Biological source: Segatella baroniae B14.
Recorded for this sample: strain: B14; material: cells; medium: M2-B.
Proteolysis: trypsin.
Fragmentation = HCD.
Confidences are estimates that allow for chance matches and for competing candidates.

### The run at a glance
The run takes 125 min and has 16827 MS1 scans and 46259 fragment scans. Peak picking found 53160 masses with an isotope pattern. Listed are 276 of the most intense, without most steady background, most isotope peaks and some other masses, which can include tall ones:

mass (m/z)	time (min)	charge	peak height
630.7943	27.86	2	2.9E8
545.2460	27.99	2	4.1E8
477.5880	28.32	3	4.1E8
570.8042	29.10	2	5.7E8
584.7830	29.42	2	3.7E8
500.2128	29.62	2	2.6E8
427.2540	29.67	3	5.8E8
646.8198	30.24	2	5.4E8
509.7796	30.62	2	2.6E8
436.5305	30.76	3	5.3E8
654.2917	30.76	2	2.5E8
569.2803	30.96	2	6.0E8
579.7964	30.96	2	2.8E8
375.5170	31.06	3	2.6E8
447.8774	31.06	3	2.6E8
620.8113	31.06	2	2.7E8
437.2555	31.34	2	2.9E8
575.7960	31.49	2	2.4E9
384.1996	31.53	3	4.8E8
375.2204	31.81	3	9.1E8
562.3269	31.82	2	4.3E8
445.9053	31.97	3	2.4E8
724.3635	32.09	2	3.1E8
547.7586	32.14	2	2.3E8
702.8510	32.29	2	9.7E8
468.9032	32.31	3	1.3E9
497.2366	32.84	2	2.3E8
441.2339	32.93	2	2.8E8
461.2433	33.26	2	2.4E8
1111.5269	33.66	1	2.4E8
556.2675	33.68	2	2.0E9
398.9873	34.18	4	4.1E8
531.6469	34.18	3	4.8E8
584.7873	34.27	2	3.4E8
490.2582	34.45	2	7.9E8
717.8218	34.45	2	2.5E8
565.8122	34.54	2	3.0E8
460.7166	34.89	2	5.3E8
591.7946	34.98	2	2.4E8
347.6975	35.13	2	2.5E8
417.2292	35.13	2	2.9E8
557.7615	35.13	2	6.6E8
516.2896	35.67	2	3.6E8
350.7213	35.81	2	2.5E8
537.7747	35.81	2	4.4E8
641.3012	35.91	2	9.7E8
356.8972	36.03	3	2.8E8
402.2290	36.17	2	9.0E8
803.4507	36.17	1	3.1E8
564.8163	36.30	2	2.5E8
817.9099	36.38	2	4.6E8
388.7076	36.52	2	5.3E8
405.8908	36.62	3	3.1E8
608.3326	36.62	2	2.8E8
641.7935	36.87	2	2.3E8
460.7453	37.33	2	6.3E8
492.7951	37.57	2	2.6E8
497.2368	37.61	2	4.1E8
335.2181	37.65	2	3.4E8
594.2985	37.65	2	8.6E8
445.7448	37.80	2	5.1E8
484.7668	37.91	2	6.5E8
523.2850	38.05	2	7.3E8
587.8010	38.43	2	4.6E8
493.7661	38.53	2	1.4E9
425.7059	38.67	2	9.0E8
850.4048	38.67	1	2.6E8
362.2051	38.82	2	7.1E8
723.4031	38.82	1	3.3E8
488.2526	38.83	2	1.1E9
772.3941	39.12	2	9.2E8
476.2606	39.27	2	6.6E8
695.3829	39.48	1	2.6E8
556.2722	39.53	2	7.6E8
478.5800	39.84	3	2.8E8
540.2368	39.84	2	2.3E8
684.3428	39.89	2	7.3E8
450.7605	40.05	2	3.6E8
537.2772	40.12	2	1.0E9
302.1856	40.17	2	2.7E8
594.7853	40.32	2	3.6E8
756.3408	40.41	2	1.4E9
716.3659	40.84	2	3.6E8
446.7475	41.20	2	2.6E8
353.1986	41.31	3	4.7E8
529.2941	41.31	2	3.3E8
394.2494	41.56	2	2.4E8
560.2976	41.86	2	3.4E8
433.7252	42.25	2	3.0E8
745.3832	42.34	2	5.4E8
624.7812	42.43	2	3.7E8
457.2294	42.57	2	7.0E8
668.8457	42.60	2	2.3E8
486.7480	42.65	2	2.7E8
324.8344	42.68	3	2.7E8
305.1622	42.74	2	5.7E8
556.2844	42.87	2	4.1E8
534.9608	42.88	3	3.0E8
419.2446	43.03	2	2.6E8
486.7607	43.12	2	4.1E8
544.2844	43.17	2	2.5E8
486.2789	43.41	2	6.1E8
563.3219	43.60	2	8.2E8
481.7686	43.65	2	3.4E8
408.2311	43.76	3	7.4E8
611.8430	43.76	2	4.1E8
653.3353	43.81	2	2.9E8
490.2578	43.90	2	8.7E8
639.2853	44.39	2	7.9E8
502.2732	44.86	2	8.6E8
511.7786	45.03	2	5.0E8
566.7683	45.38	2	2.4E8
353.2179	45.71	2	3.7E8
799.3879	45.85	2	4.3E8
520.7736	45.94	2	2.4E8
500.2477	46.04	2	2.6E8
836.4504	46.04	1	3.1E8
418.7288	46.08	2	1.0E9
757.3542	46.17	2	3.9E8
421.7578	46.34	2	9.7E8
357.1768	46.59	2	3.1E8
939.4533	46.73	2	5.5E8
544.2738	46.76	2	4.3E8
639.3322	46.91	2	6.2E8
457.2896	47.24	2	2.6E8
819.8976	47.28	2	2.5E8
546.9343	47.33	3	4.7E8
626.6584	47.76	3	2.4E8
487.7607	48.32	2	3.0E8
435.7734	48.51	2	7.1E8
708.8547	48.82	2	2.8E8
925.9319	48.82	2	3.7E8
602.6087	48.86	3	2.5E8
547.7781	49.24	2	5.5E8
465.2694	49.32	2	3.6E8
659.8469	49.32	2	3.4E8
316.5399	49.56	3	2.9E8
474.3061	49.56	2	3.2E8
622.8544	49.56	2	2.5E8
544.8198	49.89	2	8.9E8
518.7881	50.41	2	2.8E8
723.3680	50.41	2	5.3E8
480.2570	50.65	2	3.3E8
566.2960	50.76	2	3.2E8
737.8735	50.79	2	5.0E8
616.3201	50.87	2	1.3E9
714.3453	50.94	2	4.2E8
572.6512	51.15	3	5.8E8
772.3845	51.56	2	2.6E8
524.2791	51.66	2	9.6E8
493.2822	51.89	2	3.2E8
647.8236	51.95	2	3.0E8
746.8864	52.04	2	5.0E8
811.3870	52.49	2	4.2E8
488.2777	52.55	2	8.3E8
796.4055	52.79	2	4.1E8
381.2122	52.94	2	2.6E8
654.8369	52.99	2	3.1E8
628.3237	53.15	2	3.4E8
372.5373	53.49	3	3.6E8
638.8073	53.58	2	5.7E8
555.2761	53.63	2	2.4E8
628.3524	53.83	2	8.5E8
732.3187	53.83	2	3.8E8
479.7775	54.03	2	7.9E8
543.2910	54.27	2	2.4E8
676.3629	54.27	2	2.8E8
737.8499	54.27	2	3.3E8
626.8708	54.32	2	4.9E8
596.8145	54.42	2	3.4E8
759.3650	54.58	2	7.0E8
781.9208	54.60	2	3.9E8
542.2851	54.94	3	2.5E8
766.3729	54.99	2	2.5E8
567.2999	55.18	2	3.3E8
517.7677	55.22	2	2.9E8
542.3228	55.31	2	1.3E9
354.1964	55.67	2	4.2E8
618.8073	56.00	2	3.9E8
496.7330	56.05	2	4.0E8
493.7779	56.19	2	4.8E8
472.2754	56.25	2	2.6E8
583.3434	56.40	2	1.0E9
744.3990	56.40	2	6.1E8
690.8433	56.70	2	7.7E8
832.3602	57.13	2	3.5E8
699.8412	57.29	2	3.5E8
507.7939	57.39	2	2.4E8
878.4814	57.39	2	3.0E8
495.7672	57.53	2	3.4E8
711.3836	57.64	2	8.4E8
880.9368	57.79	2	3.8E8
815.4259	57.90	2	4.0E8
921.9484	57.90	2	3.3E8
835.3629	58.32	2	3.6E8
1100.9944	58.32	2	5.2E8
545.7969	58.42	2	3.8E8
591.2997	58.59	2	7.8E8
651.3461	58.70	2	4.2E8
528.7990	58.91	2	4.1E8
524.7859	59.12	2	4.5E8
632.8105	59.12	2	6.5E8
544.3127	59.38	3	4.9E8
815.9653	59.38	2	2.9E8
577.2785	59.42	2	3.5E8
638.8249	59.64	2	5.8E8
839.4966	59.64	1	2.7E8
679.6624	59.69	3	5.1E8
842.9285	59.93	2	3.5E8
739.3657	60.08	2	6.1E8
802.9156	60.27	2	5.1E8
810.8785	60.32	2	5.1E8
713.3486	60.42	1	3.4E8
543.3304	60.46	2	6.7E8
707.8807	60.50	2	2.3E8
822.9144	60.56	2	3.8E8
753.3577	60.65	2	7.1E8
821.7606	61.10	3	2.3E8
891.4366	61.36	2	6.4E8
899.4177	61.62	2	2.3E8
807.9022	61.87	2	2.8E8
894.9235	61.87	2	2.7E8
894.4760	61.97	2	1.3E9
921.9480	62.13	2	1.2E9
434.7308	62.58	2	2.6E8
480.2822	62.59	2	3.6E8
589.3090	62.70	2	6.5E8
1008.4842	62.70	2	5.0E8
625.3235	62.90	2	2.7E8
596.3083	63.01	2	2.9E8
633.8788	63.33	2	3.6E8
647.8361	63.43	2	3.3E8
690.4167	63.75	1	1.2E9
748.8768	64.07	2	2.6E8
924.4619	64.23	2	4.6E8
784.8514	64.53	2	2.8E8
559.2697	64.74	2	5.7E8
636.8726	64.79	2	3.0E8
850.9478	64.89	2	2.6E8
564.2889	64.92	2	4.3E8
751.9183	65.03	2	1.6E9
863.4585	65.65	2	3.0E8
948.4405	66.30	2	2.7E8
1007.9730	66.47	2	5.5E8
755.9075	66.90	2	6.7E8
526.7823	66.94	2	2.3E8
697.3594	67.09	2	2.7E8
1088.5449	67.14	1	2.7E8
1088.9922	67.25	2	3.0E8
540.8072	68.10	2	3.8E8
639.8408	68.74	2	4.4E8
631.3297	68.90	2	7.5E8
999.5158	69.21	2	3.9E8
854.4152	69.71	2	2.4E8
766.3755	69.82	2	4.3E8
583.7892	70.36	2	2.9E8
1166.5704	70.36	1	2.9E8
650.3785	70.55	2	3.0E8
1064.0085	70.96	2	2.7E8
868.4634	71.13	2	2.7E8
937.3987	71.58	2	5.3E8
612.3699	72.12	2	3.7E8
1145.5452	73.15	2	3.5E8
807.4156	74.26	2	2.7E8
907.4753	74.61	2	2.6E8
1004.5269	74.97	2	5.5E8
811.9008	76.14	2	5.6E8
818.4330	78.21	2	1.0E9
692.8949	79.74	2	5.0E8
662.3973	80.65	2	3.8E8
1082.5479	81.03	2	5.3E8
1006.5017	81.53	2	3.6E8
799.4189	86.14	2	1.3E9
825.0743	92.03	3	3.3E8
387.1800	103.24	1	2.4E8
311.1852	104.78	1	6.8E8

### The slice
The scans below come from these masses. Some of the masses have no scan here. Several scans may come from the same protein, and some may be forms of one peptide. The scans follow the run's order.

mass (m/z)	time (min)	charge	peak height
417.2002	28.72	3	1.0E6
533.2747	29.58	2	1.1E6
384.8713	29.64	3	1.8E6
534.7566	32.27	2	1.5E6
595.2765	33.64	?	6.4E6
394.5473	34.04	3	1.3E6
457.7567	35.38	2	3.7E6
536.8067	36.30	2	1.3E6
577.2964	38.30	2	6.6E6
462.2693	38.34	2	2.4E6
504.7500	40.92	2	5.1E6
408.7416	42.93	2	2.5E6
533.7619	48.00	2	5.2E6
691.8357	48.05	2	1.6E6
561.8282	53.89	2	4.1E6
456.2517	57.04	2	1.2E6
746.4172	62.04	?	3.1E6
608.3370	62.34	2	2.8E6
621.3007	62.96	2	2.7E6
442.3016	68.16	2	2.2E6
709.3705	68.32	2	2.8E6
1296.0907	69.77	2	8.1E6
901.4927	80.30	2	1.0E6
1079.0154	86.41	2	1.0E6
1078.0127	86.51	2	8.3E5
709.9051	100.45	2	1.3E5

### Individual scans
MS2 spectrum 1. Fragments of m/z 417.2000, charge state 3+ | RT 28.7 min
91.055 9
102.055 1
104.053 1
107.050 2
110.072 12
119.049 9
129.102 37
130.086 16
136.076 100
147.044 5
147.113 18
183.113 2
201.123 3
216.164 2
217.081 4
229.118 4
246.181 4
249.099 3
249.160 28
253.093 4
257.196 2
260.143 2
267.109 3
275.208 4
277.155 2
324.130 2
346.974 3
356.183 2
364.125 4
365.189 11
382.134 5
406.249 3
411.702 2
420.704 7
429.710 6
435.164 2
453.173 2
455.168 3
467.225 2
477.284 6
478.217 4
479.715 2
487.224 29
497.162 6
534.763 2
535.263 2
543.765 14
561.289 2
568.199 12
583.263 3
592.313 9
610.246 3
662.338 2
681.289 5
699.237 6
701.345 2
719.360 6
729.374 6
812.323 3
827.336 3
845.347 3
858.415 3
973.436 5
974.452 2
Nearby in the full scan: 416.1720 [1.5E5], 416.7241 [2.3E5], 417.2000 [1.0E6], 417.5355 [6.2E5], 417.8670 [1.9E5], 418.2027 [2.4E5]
Peak assignments:
147.113 → y1
275.208 → y2
406.249 → y3
477.284 → y4
592.313 → y5
729.374 → y6
365.189 → y6^2
858.415 → y7
429.710 → y7^2
973.436 → y8
487.224 → y8^2
543.765 → y9^2
277.155 → b2
129.102 → y1-H2O
130.086 → y1-NH3
257.196 → y2-H2O
356.183 → y6-H2O^2
420.704 → y7-H2O^2
478.217 → y8-H2O^2
534.763 → y9-H2O^2
249.160 → a2
201.123 → int. ID-CO
229.118 → int. ID
249.099 → int. EH-H2O
253.093 → int. HD
260.143 → int. MK
267.109 → int. EH
324.130 → int. HDA
364.125 → int. DEH-H2O
382.134 → int. DEH
453.173 → int. EHDA
455.168 → int. HDAM
497.162 → int. DEHD
102.055 → imm E
104.053 → imm M
110.072 → imm H
136.076 → imm Y
535.263 → y9-H2O^2 isotope
Shortlist:
1) YIDEHDAMKK (99%)
From: Alanine--tRNA ligase (alaS, D8DT48, Segatella baroniae)

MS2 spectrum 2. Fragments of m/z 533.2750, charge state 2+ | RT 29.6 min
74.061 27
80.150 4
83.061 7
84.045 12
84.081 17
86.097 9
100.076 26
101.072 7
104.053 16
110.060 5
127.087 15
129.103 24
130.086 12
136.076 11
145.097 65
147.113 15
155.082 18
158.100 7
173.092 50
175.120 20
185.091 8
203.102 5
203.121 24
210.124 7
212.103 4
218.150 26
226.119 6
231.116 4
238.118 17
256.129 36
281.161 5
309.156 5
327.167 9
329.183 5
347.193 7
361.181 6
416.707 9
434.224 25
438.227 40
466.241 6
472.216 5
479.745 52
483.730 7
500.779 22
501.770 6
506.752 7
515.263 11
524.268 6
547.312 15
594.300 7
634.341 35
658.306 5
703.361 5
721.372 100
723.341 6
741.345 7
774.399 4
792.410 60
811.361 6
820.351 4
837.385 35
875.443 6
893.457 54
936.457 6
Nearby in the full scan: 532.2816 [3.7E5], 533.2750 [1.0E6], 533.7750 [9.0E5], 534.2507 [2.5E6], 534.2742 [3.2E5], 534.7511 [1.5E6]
Peak assignments:
147.113 → y1
218.150 → y2
347.193 → y3
434.224 → y4
547.312 → y5
634.341 → y6
721.372 → y7
792.410 → y8
893.457 → y9
173.092 → b2
129.103 → y1-H2O
130.086 → y1-NH3
329.183 → y3-H2O
703.361 → y7-H2O
774.399 → y8-H2O
875.443 → y9-H2O
438.227 → y9-H2O^2
155.082 → b2-H2O
256.129 → b3-H2O
327.167 → b4-H2O
145.097 → a2
524.268 → parent-H2O^2
185.091 → int. TT-H2O
203.102 → int. TT
74.061 → imm T
84.045 → imm E-H2O
84.081 → imm K-NH3
86.097 → imm L/I
Shortlist:
1) ATTASSLSEAK (99%)
From: Carboxynorspermidine/carboxyspermidine decarboxylase (nspC, D8DWT0, Segatella baroniae)
Probably mixed in: MVNEQYQR, 2+, precursor 534.25. Ions: y1 175.120, b2 231.116, y3 466.241, y4 594.300, y5 723.341, y6 837.385, y7 936.457

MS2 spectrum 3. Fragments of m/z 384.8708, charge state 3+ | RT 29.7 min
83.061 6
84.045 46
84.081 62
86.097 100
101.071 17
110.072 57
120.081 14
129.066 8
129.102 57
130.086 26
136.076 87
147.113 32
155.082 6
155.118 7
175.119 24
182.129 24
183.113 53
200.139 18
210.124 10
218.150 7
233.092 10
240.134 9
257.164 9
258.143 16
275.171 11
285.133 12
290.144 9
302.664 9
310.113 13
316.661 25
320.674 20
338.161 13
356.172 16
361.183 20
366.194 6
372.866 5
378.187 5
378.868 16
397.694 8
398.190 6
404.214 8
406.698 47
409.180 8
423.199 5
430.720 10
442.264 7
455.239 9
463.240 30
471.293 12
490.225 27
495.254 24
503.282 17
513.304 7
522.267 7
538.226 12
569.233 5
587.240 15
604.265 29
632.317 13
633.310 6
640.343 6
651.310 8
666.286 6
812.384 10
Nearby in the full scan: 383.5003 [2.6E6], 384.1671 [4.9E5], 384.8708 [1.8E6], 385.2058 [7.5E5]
Peak assignments:
147.113 → y1
275.171 → y2
404.214 → y3
503.282 → y4
640.343 → y5
320.674 → y5^2
378.187 → y6^2
812.384 → y7
406.698 → y7^2
463.240 → y8^2
129.102 → y1-H2O
130.086 → y1-NH3
258.143 → y2-NH3
397.694 → y7-H2O^2
210.124 → b2-H2O
495.254 → b5-H2O
632.317 → b6-H2O
316.661 → b6-H2O^2
366.194 → b7-H2O^2
430.720 → b8-H2O^2
101.071 → a1
200.139 → a2
378.868 → parent-H2O^3
310.113 → int. GDH
409.180 → int. GDHV
423.199 → int. LGDH
84.045 → imm E-H2O
84.081 → imm K-NH3
86.097 → imm L/I
110.072 → imm H
Shortlist:
1) QVLGDHVEQK (99%)
From: Alanine--tRNA ligase (alaS, D8DT48, Segatella baroniae)

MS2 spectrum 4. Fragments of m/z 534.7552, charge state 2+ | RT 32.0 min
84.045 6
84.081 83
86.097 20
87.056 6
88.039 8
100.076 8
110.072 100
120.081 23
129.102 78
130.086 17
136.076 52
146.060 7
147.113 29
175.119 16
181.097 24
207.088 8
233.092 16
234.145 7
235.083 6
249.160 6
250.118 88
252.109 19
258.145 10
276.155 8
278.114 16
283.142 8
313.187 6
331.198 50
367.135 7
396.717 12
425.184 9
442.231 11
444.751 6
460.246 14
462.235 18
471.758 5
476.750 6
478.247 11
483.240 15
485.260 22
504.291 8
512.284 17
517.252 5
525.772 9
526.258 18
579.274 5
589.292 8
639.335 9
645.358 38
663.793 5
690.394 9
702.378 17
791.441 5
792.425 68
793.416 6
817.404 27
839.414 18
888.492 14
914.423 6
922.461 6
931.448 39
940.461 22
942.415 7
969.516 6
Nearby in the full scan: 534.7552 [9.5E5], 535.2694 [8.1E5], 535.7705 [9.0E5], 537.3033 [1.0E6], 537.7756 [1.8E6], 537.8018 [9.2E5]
Peak assignments:
175.119 → y1
460.246 → y4
589.292 → y5
702.378 → y6
817.404 → y7
931.448 → y8
252.109 → b2
367.135 → b3
914.423 → y8-NH3
235.083 → b2-NH3
84.045 → imm E-H2O
86.097 → imm L/I
87.056 → imm N
88.039 → imm D
110.072 → imm H
Shortlist:
1) HNDLEEVGR (99%)
From: Alanine--tRNA ligase (alaS, D8DT48, Segatella baroniae)
Probably mixed in: NYFGKEPSK, 2+, precursor 535.27. Ions: y1 147.113, y2 234.145, b2 278.114, y3 331.198, b3 425.184, y6 645.358, y7 792.425

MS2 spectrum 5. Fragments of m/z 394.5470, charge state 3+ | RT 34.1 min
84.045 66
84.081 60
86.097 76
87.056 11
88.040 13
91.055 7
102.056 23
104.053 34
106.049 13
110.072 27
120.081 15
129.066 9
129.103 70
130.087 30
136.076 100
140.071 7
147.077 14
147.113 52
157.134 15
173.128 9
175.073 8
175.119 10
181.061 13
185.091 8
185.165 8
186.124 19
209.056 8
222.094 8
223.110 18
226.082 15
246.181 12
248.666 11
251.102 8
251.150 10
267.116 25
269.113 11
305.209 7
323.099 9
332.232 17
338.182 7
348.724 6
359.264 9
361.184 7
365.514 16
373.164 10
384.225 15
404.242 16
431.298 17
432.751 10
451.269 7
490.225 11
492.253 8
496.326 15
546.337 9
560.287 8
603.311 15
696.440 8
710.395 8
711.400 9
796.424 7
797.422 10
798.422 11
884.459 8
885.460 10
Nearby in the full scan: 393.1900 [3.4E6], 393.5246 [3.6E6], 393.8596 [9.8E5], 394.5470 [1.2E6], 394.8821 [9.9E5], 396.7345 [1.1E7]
Peak assignments:
147.113 → y1
246.181 → y2
359.264 → y3
496.326 → y4
248.666 → y4^2
305.209 → y5^2
696.440 → y6
348.724 → y6^2
129.103 → y1-H2O
130.087 → y1-NH3
404.242 → y7-NH3^2
226.082 → b2-H2O
102.056 → a1
338.182 → int. SIH
451.269 → int. SIHI
84.045 → imm E-H2O
84.081 → imm K-NH3
86.097 → imm L/I
87.056 → imm N
110.072 → imm H
Shortlist:
1) ENNQSIHIVK (99%)
From: Alanine--tRNA ligase (alaS, D8DT48, Segatella baroniae)

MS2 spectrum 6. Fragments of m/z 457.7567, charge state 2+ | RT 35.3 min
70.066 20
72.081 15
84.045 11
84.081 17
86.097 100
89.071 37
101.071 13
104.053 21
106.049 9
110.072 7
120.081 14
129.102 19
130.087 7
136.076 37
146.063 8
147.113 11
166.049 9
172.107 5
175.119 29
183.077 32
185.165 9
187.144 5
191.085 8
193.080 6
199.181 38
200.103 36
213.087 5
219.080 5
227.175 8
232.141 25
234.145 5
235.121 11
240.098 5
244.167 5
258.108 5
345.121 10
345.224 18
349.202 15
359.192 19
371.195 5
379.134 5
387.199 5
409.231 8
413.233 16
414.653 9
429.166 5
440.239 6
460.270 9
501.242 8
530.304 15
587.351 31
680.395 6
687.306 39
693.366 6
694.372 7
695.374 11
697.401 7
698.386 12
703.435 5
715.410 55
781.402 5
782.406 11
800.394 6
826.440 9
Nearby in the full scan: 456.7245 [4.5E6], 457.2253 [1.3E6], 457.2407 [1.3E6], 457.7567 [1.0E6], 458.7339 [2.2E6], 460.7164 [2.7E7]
Peak assignments:
175.119 → y1
232.141 → y2
345.224 → y3
587.351 → y5
715.410 → y6
200.103 → b2
697.401 → y6-H2O
698.386 → y6-NH3
349.202 → y6-H2O^2
826.440 → y7-NH3
413.233 → y7-H2O^2
183.077 → b2-NH3
172.107 → a2
240.098 → int. QE-H2O
258.108 → int. QE
371.195 → int. QEL
84.045 → imm E-H2O
86.097 → imm L/I
101.071 → imm Q
Shortlist:
1) AQQELIGR (99%)
From: Alanine--tRNA ligase (alaS, D8DT48, Segatella baroniae)
Probably mixed in: LLGENPDR, 2+, precursor 457.24. Ions: b2 227.175, y3 387.199, y4 501.242, y6 687.306, y7 800.394

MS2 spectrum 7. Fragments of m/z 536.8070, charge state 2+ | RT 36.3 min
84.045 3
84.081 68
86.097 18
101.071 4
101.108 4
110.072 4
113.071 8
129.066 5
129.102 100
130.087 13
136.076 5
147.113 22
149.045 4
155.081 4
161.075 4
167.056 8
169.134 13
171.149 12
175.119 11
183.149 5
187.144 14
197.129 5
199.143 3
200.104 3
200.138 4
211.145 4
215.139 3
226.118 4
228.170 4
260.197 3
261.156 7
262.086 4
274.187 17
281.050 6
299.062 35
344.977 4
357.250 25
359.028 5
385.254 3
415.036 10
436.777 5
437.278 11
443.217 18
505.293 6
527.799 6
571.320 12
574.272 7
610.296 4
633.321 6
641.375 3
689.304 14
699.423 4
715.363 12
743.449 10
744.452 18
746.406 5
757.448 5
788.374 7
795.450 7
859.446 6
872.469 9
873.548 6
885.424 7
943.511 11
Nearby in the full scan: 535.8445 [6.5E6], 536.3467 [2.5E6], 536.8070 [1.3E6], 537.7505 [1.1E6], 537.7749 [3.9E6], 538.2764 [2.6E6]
Peak assignments:
147.113 → y1
260.197 → y2
357.250 → y3
757.448 → y7
872.469 → y8
943.511 → y9
200.138 → b2
715.363 → b7
129.102 → y1-H2O
130.087 → y1-NH3
101.108 → a1
84.045 → imm E-H2O
84.081 → imm K-NH3
86.097 → imm L/I
Shortlist:
1) KADGTLEPLK isolated at M+1 (99%)
From: Alanine--tRNA ligase (alaS, D8DT48, Segatella baroniae)

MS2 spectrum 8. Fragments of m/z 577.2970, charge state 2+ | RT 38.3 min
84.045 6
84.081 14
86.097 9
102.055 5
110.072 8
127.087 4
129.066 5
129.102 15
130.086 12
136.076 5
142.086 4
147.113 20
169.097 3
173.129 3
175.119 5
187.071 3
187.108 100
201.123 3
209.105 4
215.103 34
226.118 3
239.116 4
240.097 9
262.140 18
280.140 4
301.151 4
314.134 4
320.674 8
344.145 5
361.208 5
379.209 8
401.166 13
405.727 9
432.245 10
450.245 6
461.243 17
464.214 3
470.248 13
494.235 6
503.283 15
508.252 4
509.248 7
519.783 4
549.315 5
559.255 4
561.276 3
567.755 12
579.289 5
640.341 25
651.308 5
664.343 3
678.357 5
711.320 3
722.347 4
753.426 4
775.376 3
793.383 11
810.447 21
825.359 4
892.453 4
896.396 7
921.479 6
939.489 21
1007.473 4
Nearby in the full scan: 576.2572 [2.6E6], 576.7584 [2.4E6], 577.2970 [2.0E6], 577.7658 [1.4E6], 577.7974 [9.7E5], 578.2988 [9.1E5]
Peak assignments:
147.113 → y1
262.140 → y2
361.208 → y3
432.245 → y4
503.283 → y5
640.341 → y6
320.674 → y6^2
753.426 → y7
810.447 → y8
405.727 → y8^2
939.489 → y9
470.248 → y9^2
519.783 → y10^2
215.103 → b2
344.145 → b3
401.166 → b4
651.308 → b6
722.347 → b7
793.383 → b8
892.453 → b9
1007.473 → b10
129.102 → y1-H2O
130.086 → y1-NH3
921.479 → y9-H2O
461.243 → y9-H2O^2
775.376 → b8-H2O
187.108 → a2
187.071 → int. EG
209.105 → int. HA
280.140 → int. HAA
379.209 → int. GIHA
84.045 → imm E-H2O
84.081 → imm K-NH3
86.097 → imm L/I
102.055 → imm E
110.072 → imm H
Shortlist:
1) DVEGIHAAVDK (99%)
From: Alanine--tRNA ligase (alaS, D8DT48, Segatella baroniae)

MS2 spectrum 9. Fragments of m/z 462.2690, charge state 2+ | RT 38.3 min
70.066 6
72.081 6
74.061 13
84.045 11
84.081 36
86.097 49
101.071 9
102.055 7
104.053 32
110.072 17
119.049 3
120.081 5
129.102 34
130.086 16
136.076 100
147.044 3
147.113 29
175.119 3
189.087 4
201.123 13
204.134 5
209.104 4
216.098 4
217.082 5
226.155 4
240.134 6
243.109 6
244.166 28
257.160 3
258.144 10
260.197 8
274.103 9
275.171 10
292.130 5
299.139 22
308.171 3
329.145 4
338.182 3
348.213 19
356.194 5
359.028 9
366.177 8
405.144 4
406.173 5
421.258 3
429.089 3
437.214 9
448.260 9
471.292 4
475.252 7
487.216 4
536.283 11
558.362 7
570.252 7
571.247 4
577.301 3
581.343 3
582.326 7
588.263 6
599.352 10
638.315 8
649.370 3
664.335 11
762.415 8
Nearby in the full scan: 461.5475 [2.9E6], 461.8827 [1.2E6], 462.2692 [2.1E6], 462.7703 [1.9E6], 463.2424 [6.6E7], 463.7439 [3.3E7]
Peak assignments:
147.113 → y1
275.171 → y2
244.166 → y4^2
558.362 → y5
348.213 → y6^2
366.177 → b3
437.214 → b4
536.283 → b5
649.370 → b6
129.102 → y1-H2O
130.086 → y1-NH3
257.160 → y2-H2O
258.144 → y2-NH3
201.123 → a2
338.182 → a3
308.171 → int. HAV
421.258 → int. LHAV
72.081 → imm V
84.045 → imm Q-NH3
84.081 → imm K-NH3
86.097 → imm L/I
101.071 → imm Q
110.072 → imm H
Shortlist:
1) DLHAVIQK (99%)
From: Alanine--tRNA ligase (alaS, D8DT48, Segatella baroniae)
Probably mixed in: KDNETMSEGMIK, 3+, precursor 461.55. Ions: y2 260.197, y4 448.260, b4 487.216, y5 577.301, b5 588.263, y6 664.335

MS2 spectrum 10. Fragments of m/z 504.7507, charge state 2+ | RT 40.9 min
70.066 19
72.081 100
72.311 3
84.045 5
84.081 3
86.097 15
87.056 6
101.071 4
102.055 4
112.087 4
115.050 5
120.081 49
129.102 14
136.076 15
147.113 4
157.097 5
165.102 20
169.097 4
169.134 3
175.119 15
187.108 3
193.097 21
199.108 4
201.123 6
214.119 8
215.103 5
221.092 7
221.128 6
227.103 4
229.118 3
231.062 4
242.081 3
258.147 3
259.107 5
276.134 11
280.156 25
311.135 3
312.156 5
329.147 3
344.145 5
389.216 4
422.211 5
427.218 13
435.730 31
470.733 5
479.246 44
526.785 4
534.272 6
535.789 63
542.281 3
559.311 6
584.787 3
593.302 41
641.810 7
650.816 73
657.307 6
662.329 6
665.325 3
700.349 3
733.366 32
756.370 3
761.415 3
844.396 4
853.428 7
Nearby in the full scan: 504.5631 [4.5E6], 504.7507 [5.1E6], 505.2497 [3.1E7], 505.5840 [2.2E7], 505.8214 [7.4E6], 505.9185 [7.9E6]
Peak assignments:
175.119 → y1
534.272 → y4
662.329 → y5
733.366 → y6
276.134 → b2
844.396 → y7-NH3
422.211 → y7-H2O^2
259.107 → b2-NH3
72.081 → imm V
84.045 → imm E-H2O
101.071 → imm Q
102.055 → imm E
112.087 → imm R-NH3
120.081 → imm F
Shortlist:
1) FQAQMVER (98%)
From: Alanine--tRNA ligase (alaS, D8DT48, Segatella baroniae)

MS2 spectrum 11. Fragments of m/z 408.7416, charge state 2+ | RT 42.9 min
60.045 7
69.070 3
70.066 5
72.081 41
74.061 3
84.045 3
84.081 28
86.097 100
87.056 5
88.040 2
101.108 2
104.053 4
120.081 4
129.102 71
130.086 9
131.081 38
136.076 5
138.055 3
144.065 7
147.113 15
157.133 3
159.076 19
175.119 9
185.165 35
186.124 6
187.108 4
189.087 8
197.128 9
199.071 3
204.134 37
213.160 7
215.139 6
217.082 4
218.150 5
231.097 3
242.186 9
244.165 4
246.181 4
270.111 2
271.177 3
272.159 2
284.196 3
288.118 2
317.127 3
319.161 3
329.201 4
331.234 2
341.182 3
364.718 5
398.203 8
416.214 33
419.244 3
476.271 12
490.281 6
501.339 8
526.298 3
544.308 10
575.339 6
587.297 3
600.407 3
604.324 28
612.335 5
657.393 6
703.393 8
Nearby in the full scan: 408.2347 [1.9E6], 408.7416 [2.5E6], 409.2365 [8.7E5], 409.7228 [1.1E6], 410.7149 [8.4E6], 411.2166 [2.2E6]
Peak assignments:
175.119 → y1
419.244 → y3
490.281 → y4
604.324 → y5
703.393 → y6
213.160 → b2
271.177 → y2-NH3
587.297 → y5-NH3
185.165 → a2
317.127 → int. NAM
72.081 → imm V
86.097 → imm L/I
87.056 → imm N
104.053 → imm M
Shortlist:
1) IVNAMIR (98%)
From: Alanine--tRNA ligase (alaS, D8DT48, Segatella baroniae)

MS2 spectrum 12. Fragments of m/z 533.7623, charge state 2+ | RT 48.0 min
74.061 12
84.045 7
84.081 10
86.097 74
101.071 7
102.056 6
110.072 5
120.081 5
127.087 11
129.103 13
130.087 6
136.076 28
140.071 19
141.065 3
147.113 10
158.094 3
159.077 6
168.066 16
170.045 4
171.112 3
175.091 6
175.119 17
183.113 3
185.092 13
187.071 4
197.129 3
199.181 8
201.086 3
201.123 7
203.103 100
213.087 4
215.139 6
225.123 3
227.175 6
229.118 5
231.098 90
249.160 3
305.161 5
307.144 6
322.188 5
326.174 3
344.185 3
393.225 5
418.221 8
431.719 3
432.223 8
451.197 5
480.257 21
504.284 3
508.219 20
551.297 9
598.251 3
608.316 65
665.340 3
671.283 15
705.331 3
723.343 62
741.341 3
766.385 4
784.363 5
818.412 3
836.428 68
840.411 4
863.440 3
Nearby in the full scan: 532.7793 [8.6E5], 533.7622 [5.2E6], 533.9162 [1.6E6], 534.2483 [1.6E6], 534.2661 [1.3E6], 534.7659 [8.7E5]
Peak assignments:
175.119 → y1
322.188 → y2
393.225 → y3
480.257 → y4
551.297 → y5
608.316 → y6
723.343 → y7
836.428 → y8
231.098 → b2
344.185 → b3
158.094 → y1-NH3
305.161 → y2-NH3
705.331 → y7-H2O
818.412 → y8-H2O
213.087 → b2-H2O
326.174 → b3-H2O
74.061 → a1
203.103 → a2
141.065 → int. AS-H2O
159.077 → int. AS
201.123 → int. LD-CO
229.118 → int. LD
84.045 → imm E-H2O
86.097 → imm L/I
102.056 → imm E
120.081 → imm F
Shortlist:
1) TELDGASAFR (99%)
From: Alanine--tRNA ligase (alaS, D8DT48, Segatella baroniae)

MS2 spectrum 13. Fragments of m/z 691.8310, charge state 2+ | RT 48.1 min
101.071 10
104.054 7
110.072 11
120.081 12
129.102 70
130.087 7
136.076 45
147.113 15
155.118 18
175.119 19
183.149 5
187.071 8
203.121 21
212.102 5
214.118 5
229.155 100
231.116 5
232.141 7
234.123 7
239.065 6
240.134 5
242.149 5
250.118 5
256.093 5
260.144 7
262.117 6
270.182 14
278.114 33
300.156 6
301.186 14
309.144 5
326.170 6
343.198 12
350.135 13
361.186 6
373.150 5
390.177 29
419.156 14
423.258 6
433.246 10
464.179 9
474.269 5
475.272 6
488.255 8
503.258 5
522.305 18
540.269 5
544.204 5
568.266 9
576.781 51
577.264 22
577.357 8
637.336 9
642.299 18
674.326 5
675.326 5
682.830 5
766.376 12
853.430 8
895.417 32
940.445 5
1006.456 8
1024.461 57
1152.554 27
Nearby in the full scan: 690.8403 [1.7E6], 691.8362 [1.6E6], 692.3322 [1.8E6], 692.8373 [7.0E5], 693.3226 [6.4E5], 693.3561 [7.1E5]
Peak assignments:
175.119 → y1
522.305 → y4
637.336 → y5
766.376 → y6
895.417 → y7
1024.461 → y8
1152.554 → y9
576.781 → y9^2
642.299 → y10^2
231.116 → b2
488.255 → b4
1006.456 → y8-H2O
568.266 → y9-NH3^2
203.121 → a2
682.830 → parent-H2O^2
350.135 → int. DSF
104.054 → imm M
120.081 → imm F
Shortlist:
1) VMKEEEDSFLR (99%)
From: Alanine--tRNA ligase (alaS, D8DT48, Segatella baroniae)

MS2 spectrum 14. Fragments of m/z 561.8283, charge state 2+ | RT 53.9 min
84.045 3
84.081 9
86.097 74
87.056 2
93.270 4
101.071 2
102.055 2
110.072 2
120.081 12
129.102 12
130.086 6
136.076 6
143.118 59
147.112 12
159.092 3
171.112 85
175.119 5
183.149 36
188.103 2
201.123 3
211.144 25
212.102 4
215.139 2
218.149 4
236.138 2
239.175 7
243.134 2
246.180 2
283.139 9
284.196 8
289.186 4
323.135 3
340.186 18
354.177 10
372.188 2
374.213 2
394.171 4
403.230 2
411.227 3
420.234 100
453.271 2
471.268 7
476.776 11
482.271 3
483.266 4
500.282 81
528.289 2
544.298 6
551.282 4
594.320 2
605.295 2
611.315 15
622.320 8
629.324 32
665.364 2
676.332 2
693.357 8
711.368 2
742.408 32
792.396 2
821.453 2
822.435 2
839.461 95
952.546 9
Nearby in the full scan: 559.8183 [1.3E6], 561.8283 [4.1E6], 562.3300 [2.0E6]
Peak assignments:
147.112 → y1
218.149 → y2
289.186 → y3
403.230 → y4
500.282 → y5
629.324 → y6
742.408 → y7
839.461 → y8
420.234 → y8^2
952.546 → y9
476.776 → y9^2
171.112 → b2
284.196 → b3
129.102 → y1-H2O
130.086 → y1-NH3
201.123 → y2-NH3
611.315 → y6-H2O
821.453 → y8-H2O
822.435 → y8-NH3
411.227 → y8-H2O^2
143.118 → a2
183.149 → int. LP-CO
211.144 → int. LP
212.102 → int. PN
215.139 → int. LE-CO
243.134 → int. LE
283.139 → int. PNA
340.186 → int. PLE
354.177 → int. PNAA
453.271 → int. LPLE
551.282 → int. PLEPN
622.320 → int. PLEPNA
84.045 → imm E-H2O
84.081 → imm K-NH3
86.097 → imm L/I
87.056 → imm N
102.055 → imm E
Shortlist:
1) AVLPLEPNAAK (99%)
From: Alanine--tRNA ligase (alaS, D8DT48, Segatella baroniae)

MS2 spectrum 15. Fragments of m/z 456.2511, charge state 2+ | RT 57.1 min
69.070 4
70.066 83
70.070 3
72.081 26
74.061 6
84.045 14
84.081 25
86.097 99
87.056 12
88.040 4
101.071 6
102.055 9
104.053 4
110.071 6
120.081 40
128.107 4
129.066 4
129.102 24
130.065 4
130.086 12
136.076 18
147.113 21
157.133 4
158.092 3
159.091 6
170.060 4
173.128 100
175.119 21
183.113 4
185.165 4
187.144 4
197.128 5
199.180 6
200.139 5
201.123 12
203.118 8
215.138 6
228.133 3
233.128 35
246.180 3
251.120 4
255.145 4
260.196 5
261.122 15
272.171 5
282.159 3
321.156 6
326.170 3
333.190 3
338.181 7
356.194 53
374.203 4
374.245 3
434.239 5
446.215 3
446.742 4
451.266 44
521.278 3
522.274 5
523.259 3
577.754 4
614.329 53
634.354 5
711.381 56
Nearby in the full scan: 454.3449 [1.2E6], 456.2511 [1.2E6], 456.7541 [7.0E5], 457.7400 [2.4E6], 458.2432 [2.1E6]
Peak assignments:
175.119 → y1
338.181 → y2
451.266 → y3
614.329 → y4
711.381 → y5
356.194 → y5^2
201.123 → b2
158.092 → y1-NH3
321.156 → y2-NH3
434.239 → y3-NH3
183.113 → b2-H2O
173.128 → a2
233.128 → int. PY-CO
261.122 → int. PY
70.066 → imm P
86.097 → imm L/I
136.076 → imm Y
Shortlist:
1) SIPYLYR (99%)
From: Carboxynorspermidine/carboxyspermidine decarboxylase (nspC, D8DWT0, Segatella baroniae)

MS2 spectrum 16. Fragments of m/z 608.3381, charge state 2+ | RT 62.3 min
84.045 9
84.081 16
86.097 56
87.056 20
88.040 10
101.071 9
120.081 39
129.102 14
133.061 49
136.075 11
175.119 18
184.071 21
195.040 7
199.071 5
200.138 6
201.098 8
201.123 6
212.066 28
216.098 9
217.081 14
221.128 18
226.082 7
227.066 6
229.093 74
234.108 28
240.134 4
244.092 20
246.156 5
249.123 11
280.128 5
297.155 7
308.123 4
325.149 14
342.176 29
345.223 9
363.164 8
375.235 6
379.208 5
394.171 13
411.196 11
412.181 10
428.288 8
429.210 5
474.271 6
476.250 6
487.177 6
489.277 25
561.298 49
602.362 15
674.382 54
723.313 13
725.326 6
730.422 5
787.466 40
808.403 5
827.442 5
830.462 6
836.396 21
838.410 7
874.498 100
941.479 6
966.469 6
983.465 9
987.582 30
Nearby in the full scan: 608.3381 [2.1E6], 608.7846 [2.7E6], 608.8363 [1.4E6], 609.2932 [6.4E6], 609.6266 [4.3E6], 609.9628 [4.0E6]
Peak assignments:
175.119 → y1
246.156 → y2
345.223 → y3
474.271 → y4
561.298 → y5
674.382 → y6
787.466 → y7
874.498 → y8
987.582 → y9
229.093 → b2
342.176 → b3
429.210 → b4
212.066 → b2-NH3
325.149 → b3-NH3
411.196 → b4-H2O
412.181 → b4-NH3
87.056 → a1
201.098 → a2
199.071 → int. SE-H2O
201.123 → int. LS
217.081 → int. SE
84.045 → imm E-H2O
86.097 → imm L/I
Shortlist:
1) NNLSLISEVAR (99%)
From: Carboxynorspermidine/carboxyspermidine decarboxylase (nspC, D8DWT0, Segatella baroniae)
Probably mixed in: KAEFSC[Carbamidomethyl]LFTN, 2+, precursor 608.78. Ions: y1 133.061, b2 200.138, y2 234.108, b4 476.250, b6 723.313, b7 836.396, b8 983.465

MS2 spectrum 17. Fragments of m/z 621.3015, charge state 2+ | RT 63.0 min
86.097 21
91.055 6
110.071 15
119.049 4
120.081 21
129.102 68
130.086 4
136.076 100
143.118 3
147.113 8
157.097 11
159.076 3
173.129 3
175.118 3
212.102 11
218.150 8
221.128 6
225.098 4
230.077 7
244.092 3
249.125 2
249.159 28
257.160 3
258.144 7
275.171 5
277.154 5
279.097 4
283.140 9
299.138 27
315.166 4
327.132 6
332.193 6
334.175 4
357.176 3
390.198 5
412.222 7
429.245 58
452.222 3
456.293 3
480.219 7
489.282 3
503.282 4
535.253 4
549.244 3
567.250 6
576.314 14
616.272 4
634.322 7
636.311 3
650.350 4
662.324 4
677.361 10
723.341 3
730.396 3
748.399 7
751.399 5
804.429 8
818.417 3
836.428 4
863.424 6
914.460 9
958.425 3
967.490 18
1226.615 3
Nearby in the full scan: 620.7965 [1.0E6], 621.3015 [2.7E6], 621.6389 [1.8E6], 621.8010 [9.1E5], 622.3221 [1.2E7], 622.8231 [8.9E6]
Peak assignments:
147.113 → y1
275.171 → y2
390.198 → y3
503.282 → y4
650.350 → y5
751.399 → y6
914.460 → y7
327.132 → b2
129.102 → y1-H2O
130.086 → y1-NH3
257.160 → y2-H2O
258.144 → y2-NH3
299.138 → a2
357.176 → int. LDQ
86.097 → imm L/I
120.081 → imm F
136.076 → imm Y
Shortlist:
1) YYYTFLDQK isolated at M+1 (99%)
From: Alanine--tRNA ligase (alaS, D8DT48, Segatella baroniae)

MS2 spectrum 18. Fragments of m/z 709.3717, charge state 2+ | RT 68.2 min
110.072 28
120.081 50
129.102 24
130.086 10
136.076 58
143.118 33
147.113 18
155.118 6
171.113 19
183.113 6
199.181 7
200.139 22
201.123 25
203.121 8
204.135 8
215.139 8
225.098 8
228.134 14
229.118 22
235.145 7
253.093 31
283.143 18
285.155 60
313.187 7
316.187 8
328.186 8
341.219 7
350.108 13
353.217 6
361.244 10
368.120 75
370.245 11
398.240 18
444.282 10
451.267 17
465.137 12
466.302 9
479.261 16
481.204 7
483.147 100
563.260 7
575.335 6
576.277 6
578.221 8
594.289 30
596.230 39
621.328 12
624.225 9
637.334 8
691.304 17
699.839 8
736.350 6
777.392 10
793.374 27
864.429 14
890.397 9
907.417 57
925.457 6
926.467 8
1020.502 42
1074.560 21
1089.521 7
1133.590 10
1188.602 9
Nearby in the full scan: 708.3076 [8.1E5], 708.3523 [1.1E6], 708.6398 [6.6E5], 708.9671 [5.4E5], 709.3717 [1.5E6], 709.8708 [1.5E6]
Peak assignments:
147.113 → y1
361.244 → y3
621.328 → y5
736.350 → y6
793.374 → y7
907.417 → y8
1020.502 → y9
1133.590 → y10
171.113 → b2
285.155 → b3
398.240 → b4
129.102 → y1-H2O
130.086 → y1-NH3
890.397 → y8-NH3
143.118 → a2
370.245 → a4
341.219 → int. INL
Shortlist:
1) GINLLNGDMETLK (99%)
From: Alanine--tRNA ligase (alaS, D8DT48, Segatella baroniae)
Probably mixed in: VMNPLSSDLGVMR, 2+, precursor 709.86. Ions: y5 575.335, y7 777.392, y8 864.429, y10 1074.560, y11 1188.602

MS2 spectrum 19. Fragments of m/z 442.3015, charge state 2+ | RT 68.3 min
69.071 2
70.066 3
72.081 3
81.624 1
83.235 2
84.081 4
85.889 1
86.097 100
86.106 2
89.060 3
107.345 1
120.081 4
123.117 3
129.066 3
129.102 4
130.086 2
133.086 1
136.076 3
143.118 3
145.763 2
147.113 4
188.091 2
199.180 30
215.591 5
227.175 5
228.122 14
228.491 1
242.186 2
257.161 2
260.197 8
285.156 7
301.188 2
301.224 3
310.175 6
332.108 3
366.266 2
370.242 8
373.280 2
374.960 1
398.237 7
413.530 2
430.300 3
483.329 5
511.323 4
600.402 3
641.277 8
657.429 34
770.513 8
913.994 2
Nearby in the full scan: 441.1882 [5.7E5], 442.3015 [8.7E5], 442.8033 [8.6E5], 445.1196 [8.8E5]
Peak assignments: no ion series assigned
Shortlist: unknown

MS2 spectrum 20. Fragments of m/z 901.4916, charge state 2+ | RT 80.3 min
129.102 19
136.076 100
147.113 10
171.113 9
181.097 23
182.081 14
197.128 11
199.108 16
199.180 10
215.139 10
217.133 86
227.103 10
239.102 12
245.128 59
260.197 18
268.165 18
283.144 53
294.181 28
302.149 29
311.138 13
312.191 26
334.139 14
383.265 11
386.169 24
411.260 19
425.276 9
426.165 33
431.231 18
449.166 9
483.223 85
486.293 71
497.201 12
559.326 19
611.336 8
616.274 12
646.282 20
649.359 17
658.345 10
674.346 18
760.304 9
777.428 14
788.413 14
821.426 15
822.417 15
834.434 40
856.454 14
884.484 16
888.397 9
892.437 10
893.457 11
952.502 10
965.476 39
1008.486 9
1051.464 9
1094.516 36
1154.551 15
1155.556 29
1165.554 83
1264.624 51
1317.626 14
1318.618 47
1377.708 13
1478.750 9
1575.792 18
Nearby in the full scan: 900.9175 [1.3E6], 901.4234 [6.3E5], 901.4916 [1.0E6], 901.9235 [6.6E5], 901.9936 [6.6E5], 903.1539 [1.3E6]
Peak assignments:
147.113 → y1
260.197 → y2
486.293 → y4
649.359 → y5
834.434 → y8
965.476 → y9
1094.516 → y10
1165.554 → y11
1264.624 → y12
1377.708 → y13
1478.750 → y14
1575.792 → y15
788.413 → y15^2
425.276 → b4
129.102 → y1-H2O
199.180 → a2
294.181 → int. LPT-H2O
312.191 → int. LPT
411.260 → int. PTLV
611.336 → int. PTLVAE
136.076 → imm Y
Shortlist:
1) LLPTLVAEMGGAYPELK (99%)
From: Alanine--tRNA ligase (alaS, D8DT48, Segatella baroniae)

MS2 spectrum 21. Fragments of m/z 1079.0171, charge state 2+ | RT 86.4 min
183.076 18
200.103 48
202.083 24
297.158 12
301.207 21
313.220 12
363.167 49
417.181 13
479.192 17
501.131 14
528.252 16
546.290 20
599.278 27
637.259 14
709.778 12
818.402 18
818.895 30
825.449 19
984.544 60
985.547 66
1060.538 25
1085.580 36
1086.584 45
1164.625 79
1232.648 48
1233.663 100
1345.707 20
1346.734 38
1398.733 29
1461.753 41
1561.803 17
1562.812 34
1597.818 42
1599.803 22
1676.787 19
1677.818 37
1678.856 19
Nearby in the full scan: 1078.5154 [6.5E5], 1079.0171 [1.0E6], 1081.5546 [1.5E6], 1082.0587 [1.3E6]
Peak assignments:
546.290 → y4
984.544 → y8
1085.580 → y9
1232.648 → y10
1561.803 → y13
202.083 → b2
479.192 → b4
985.547 → y8 isotope
1086.584 → y9 isotope
1562.812 → y13 isotope
Shortlist:
1) NSNYDTDIFTPIIDEIER isolated at M+2 (90%)
From: Alanine--tRNA ligase (alaS, D8DT48, Segatella baroniae)

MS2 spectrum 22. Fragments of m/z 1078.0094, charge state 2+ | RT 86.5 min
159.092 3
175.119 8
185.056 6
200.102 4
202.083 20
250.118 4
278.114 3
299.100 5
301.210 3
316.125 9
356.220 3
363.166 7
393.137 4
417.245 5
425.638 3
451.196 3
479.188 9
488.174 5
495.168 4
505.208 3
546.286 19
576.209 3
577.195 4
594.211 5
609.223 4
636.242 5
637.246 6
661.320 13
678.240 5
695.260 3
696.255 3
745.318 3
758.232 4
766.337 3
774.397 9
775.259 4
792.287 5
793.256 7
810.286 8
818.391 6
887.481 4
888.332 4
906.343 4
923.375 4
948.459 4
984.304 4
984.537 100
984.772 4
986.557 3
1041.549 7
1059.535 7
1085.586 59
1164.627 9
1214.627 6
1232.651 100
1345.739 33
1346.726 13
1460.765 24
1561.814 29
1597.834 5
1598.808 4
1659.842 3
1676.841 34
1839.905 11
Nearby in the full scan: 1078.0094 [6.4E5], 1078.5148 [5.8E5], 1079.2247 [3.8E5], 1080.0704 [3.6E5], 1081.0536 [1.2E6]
Peak assignments:
175.119 → y1
417.245 → y3
546.286 → y4
661.320 → y5
774.397 → y6
887.481 → y7
984.537 → y8
1085.586 → y9
1232.651 → y10
1345.739 → y11
1460.765 → y12
1561.814 → y13
1676.841 → y14
1839.905 → y15
202.083 → b2
316.125 → b3
479.188 → b4
594.211 → b5
695.260 → b6
810.286 → b7
923.375 → b8
185.056 → b2-NH3
299.100 → b3-NH3
576.209 → b5-H2O
577.195 → b5-NH3
678.240 → b6-NH3
792.287 → b7-H2O
793.256 → b7-NH3
906.343 → b8-NH3
451.196 → a4
250.118 → int. NY-CO
278.114 → int. NY
Shortlist:
1) NSNYDTDIFTPIIDEIER (99%)
From: Alanine--tRNA ligase (alaS, D8DT48, Segatella baroniae)

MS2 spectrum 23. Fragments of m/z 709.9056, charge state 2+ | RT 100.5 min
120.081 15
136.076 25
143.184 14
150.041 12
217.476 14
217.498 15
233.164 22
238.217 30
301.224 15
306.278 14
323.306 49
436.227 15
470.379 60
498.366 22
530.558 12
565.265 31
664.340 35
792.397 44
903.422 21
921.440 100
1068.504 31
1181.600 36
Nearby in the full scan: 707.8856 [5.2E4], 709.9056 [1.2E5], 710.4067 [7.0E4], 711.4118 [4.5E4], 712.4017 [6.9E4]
Peak assignments: no ion series assigned
Shortlist: no reliable match

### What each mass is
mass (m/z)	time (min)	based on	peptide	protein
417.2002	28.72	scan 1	YIDEHDAMKK	alaS
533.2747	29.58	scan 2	ATTASSLSEAK	nspC
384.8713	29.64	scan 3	QVLGDHVEQK	alaS
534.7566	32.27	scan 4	HNDLEEVGR	alaS
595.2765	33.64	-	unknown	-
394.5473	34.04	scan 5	ENNQSIHIVK	alaS
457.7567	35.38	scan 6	AQQELIGR	alaS
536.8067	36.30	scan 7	KADGTLEPLK isolated at M+1	alaS
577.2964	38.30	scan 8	DVEGIHAAVDK	alaS
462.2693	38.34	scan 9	DLHAVIQK	alaS
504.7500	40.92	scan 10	FQAQMVER	alaS
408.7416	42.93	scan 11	IVNAMIR	alaS
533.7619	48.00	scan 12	TELDGASAFR	alaS
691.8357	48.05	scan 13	VMKEEEDSFLR	alaS
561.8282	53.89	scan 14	AVLPLEPNAAK	alaS
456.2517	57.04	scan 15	SIPYLYR	nspC
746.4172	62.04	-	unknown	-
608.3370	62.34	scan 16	NNLSLISEVAR	nspC
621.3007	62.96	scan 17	YYYTFLDQK isolated at M+1	alaS
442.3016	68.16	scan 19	unknown	-
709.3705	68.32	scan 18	GINLLNGDMETLK	alaS
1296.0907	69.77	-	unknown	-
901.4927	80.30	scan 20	LLPTLVAEMGGAYPELK	alaS
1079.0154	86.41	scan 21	NSNYDTDIFTPIIDEIER isolated at M+2	alaS
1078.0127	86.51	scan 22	NSNYDTDIFTPIIDEIER	alaS
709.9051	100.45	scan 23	unknown	-

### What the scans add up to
- Scans 1, 3, 4, 5, 6, 7, 8, 9, 10, 11, 12, 13, 14, 17, 18, 20, 21 and 22: 17 peptides of Alanine--tRNA ligase (alaS, D8DT48, Segatella baroniae). These scans cover residues 74-82, 223-232, 253-270, 338-346, 353-388, 393-405, 410-419, 543-552, 590-599, 629-635, 740-757, 762-769, 789-799 and 871-881 of its 888 residues.
- Scans 2, 15 and 16: 3 peptides of Carboxynorspermidine/carboxyspermidine decarboxylase (nspC, D8DWT0, Segatella baroniae). These scans cover residues 21-31, 59-69 and 302-308 of its 384 residues.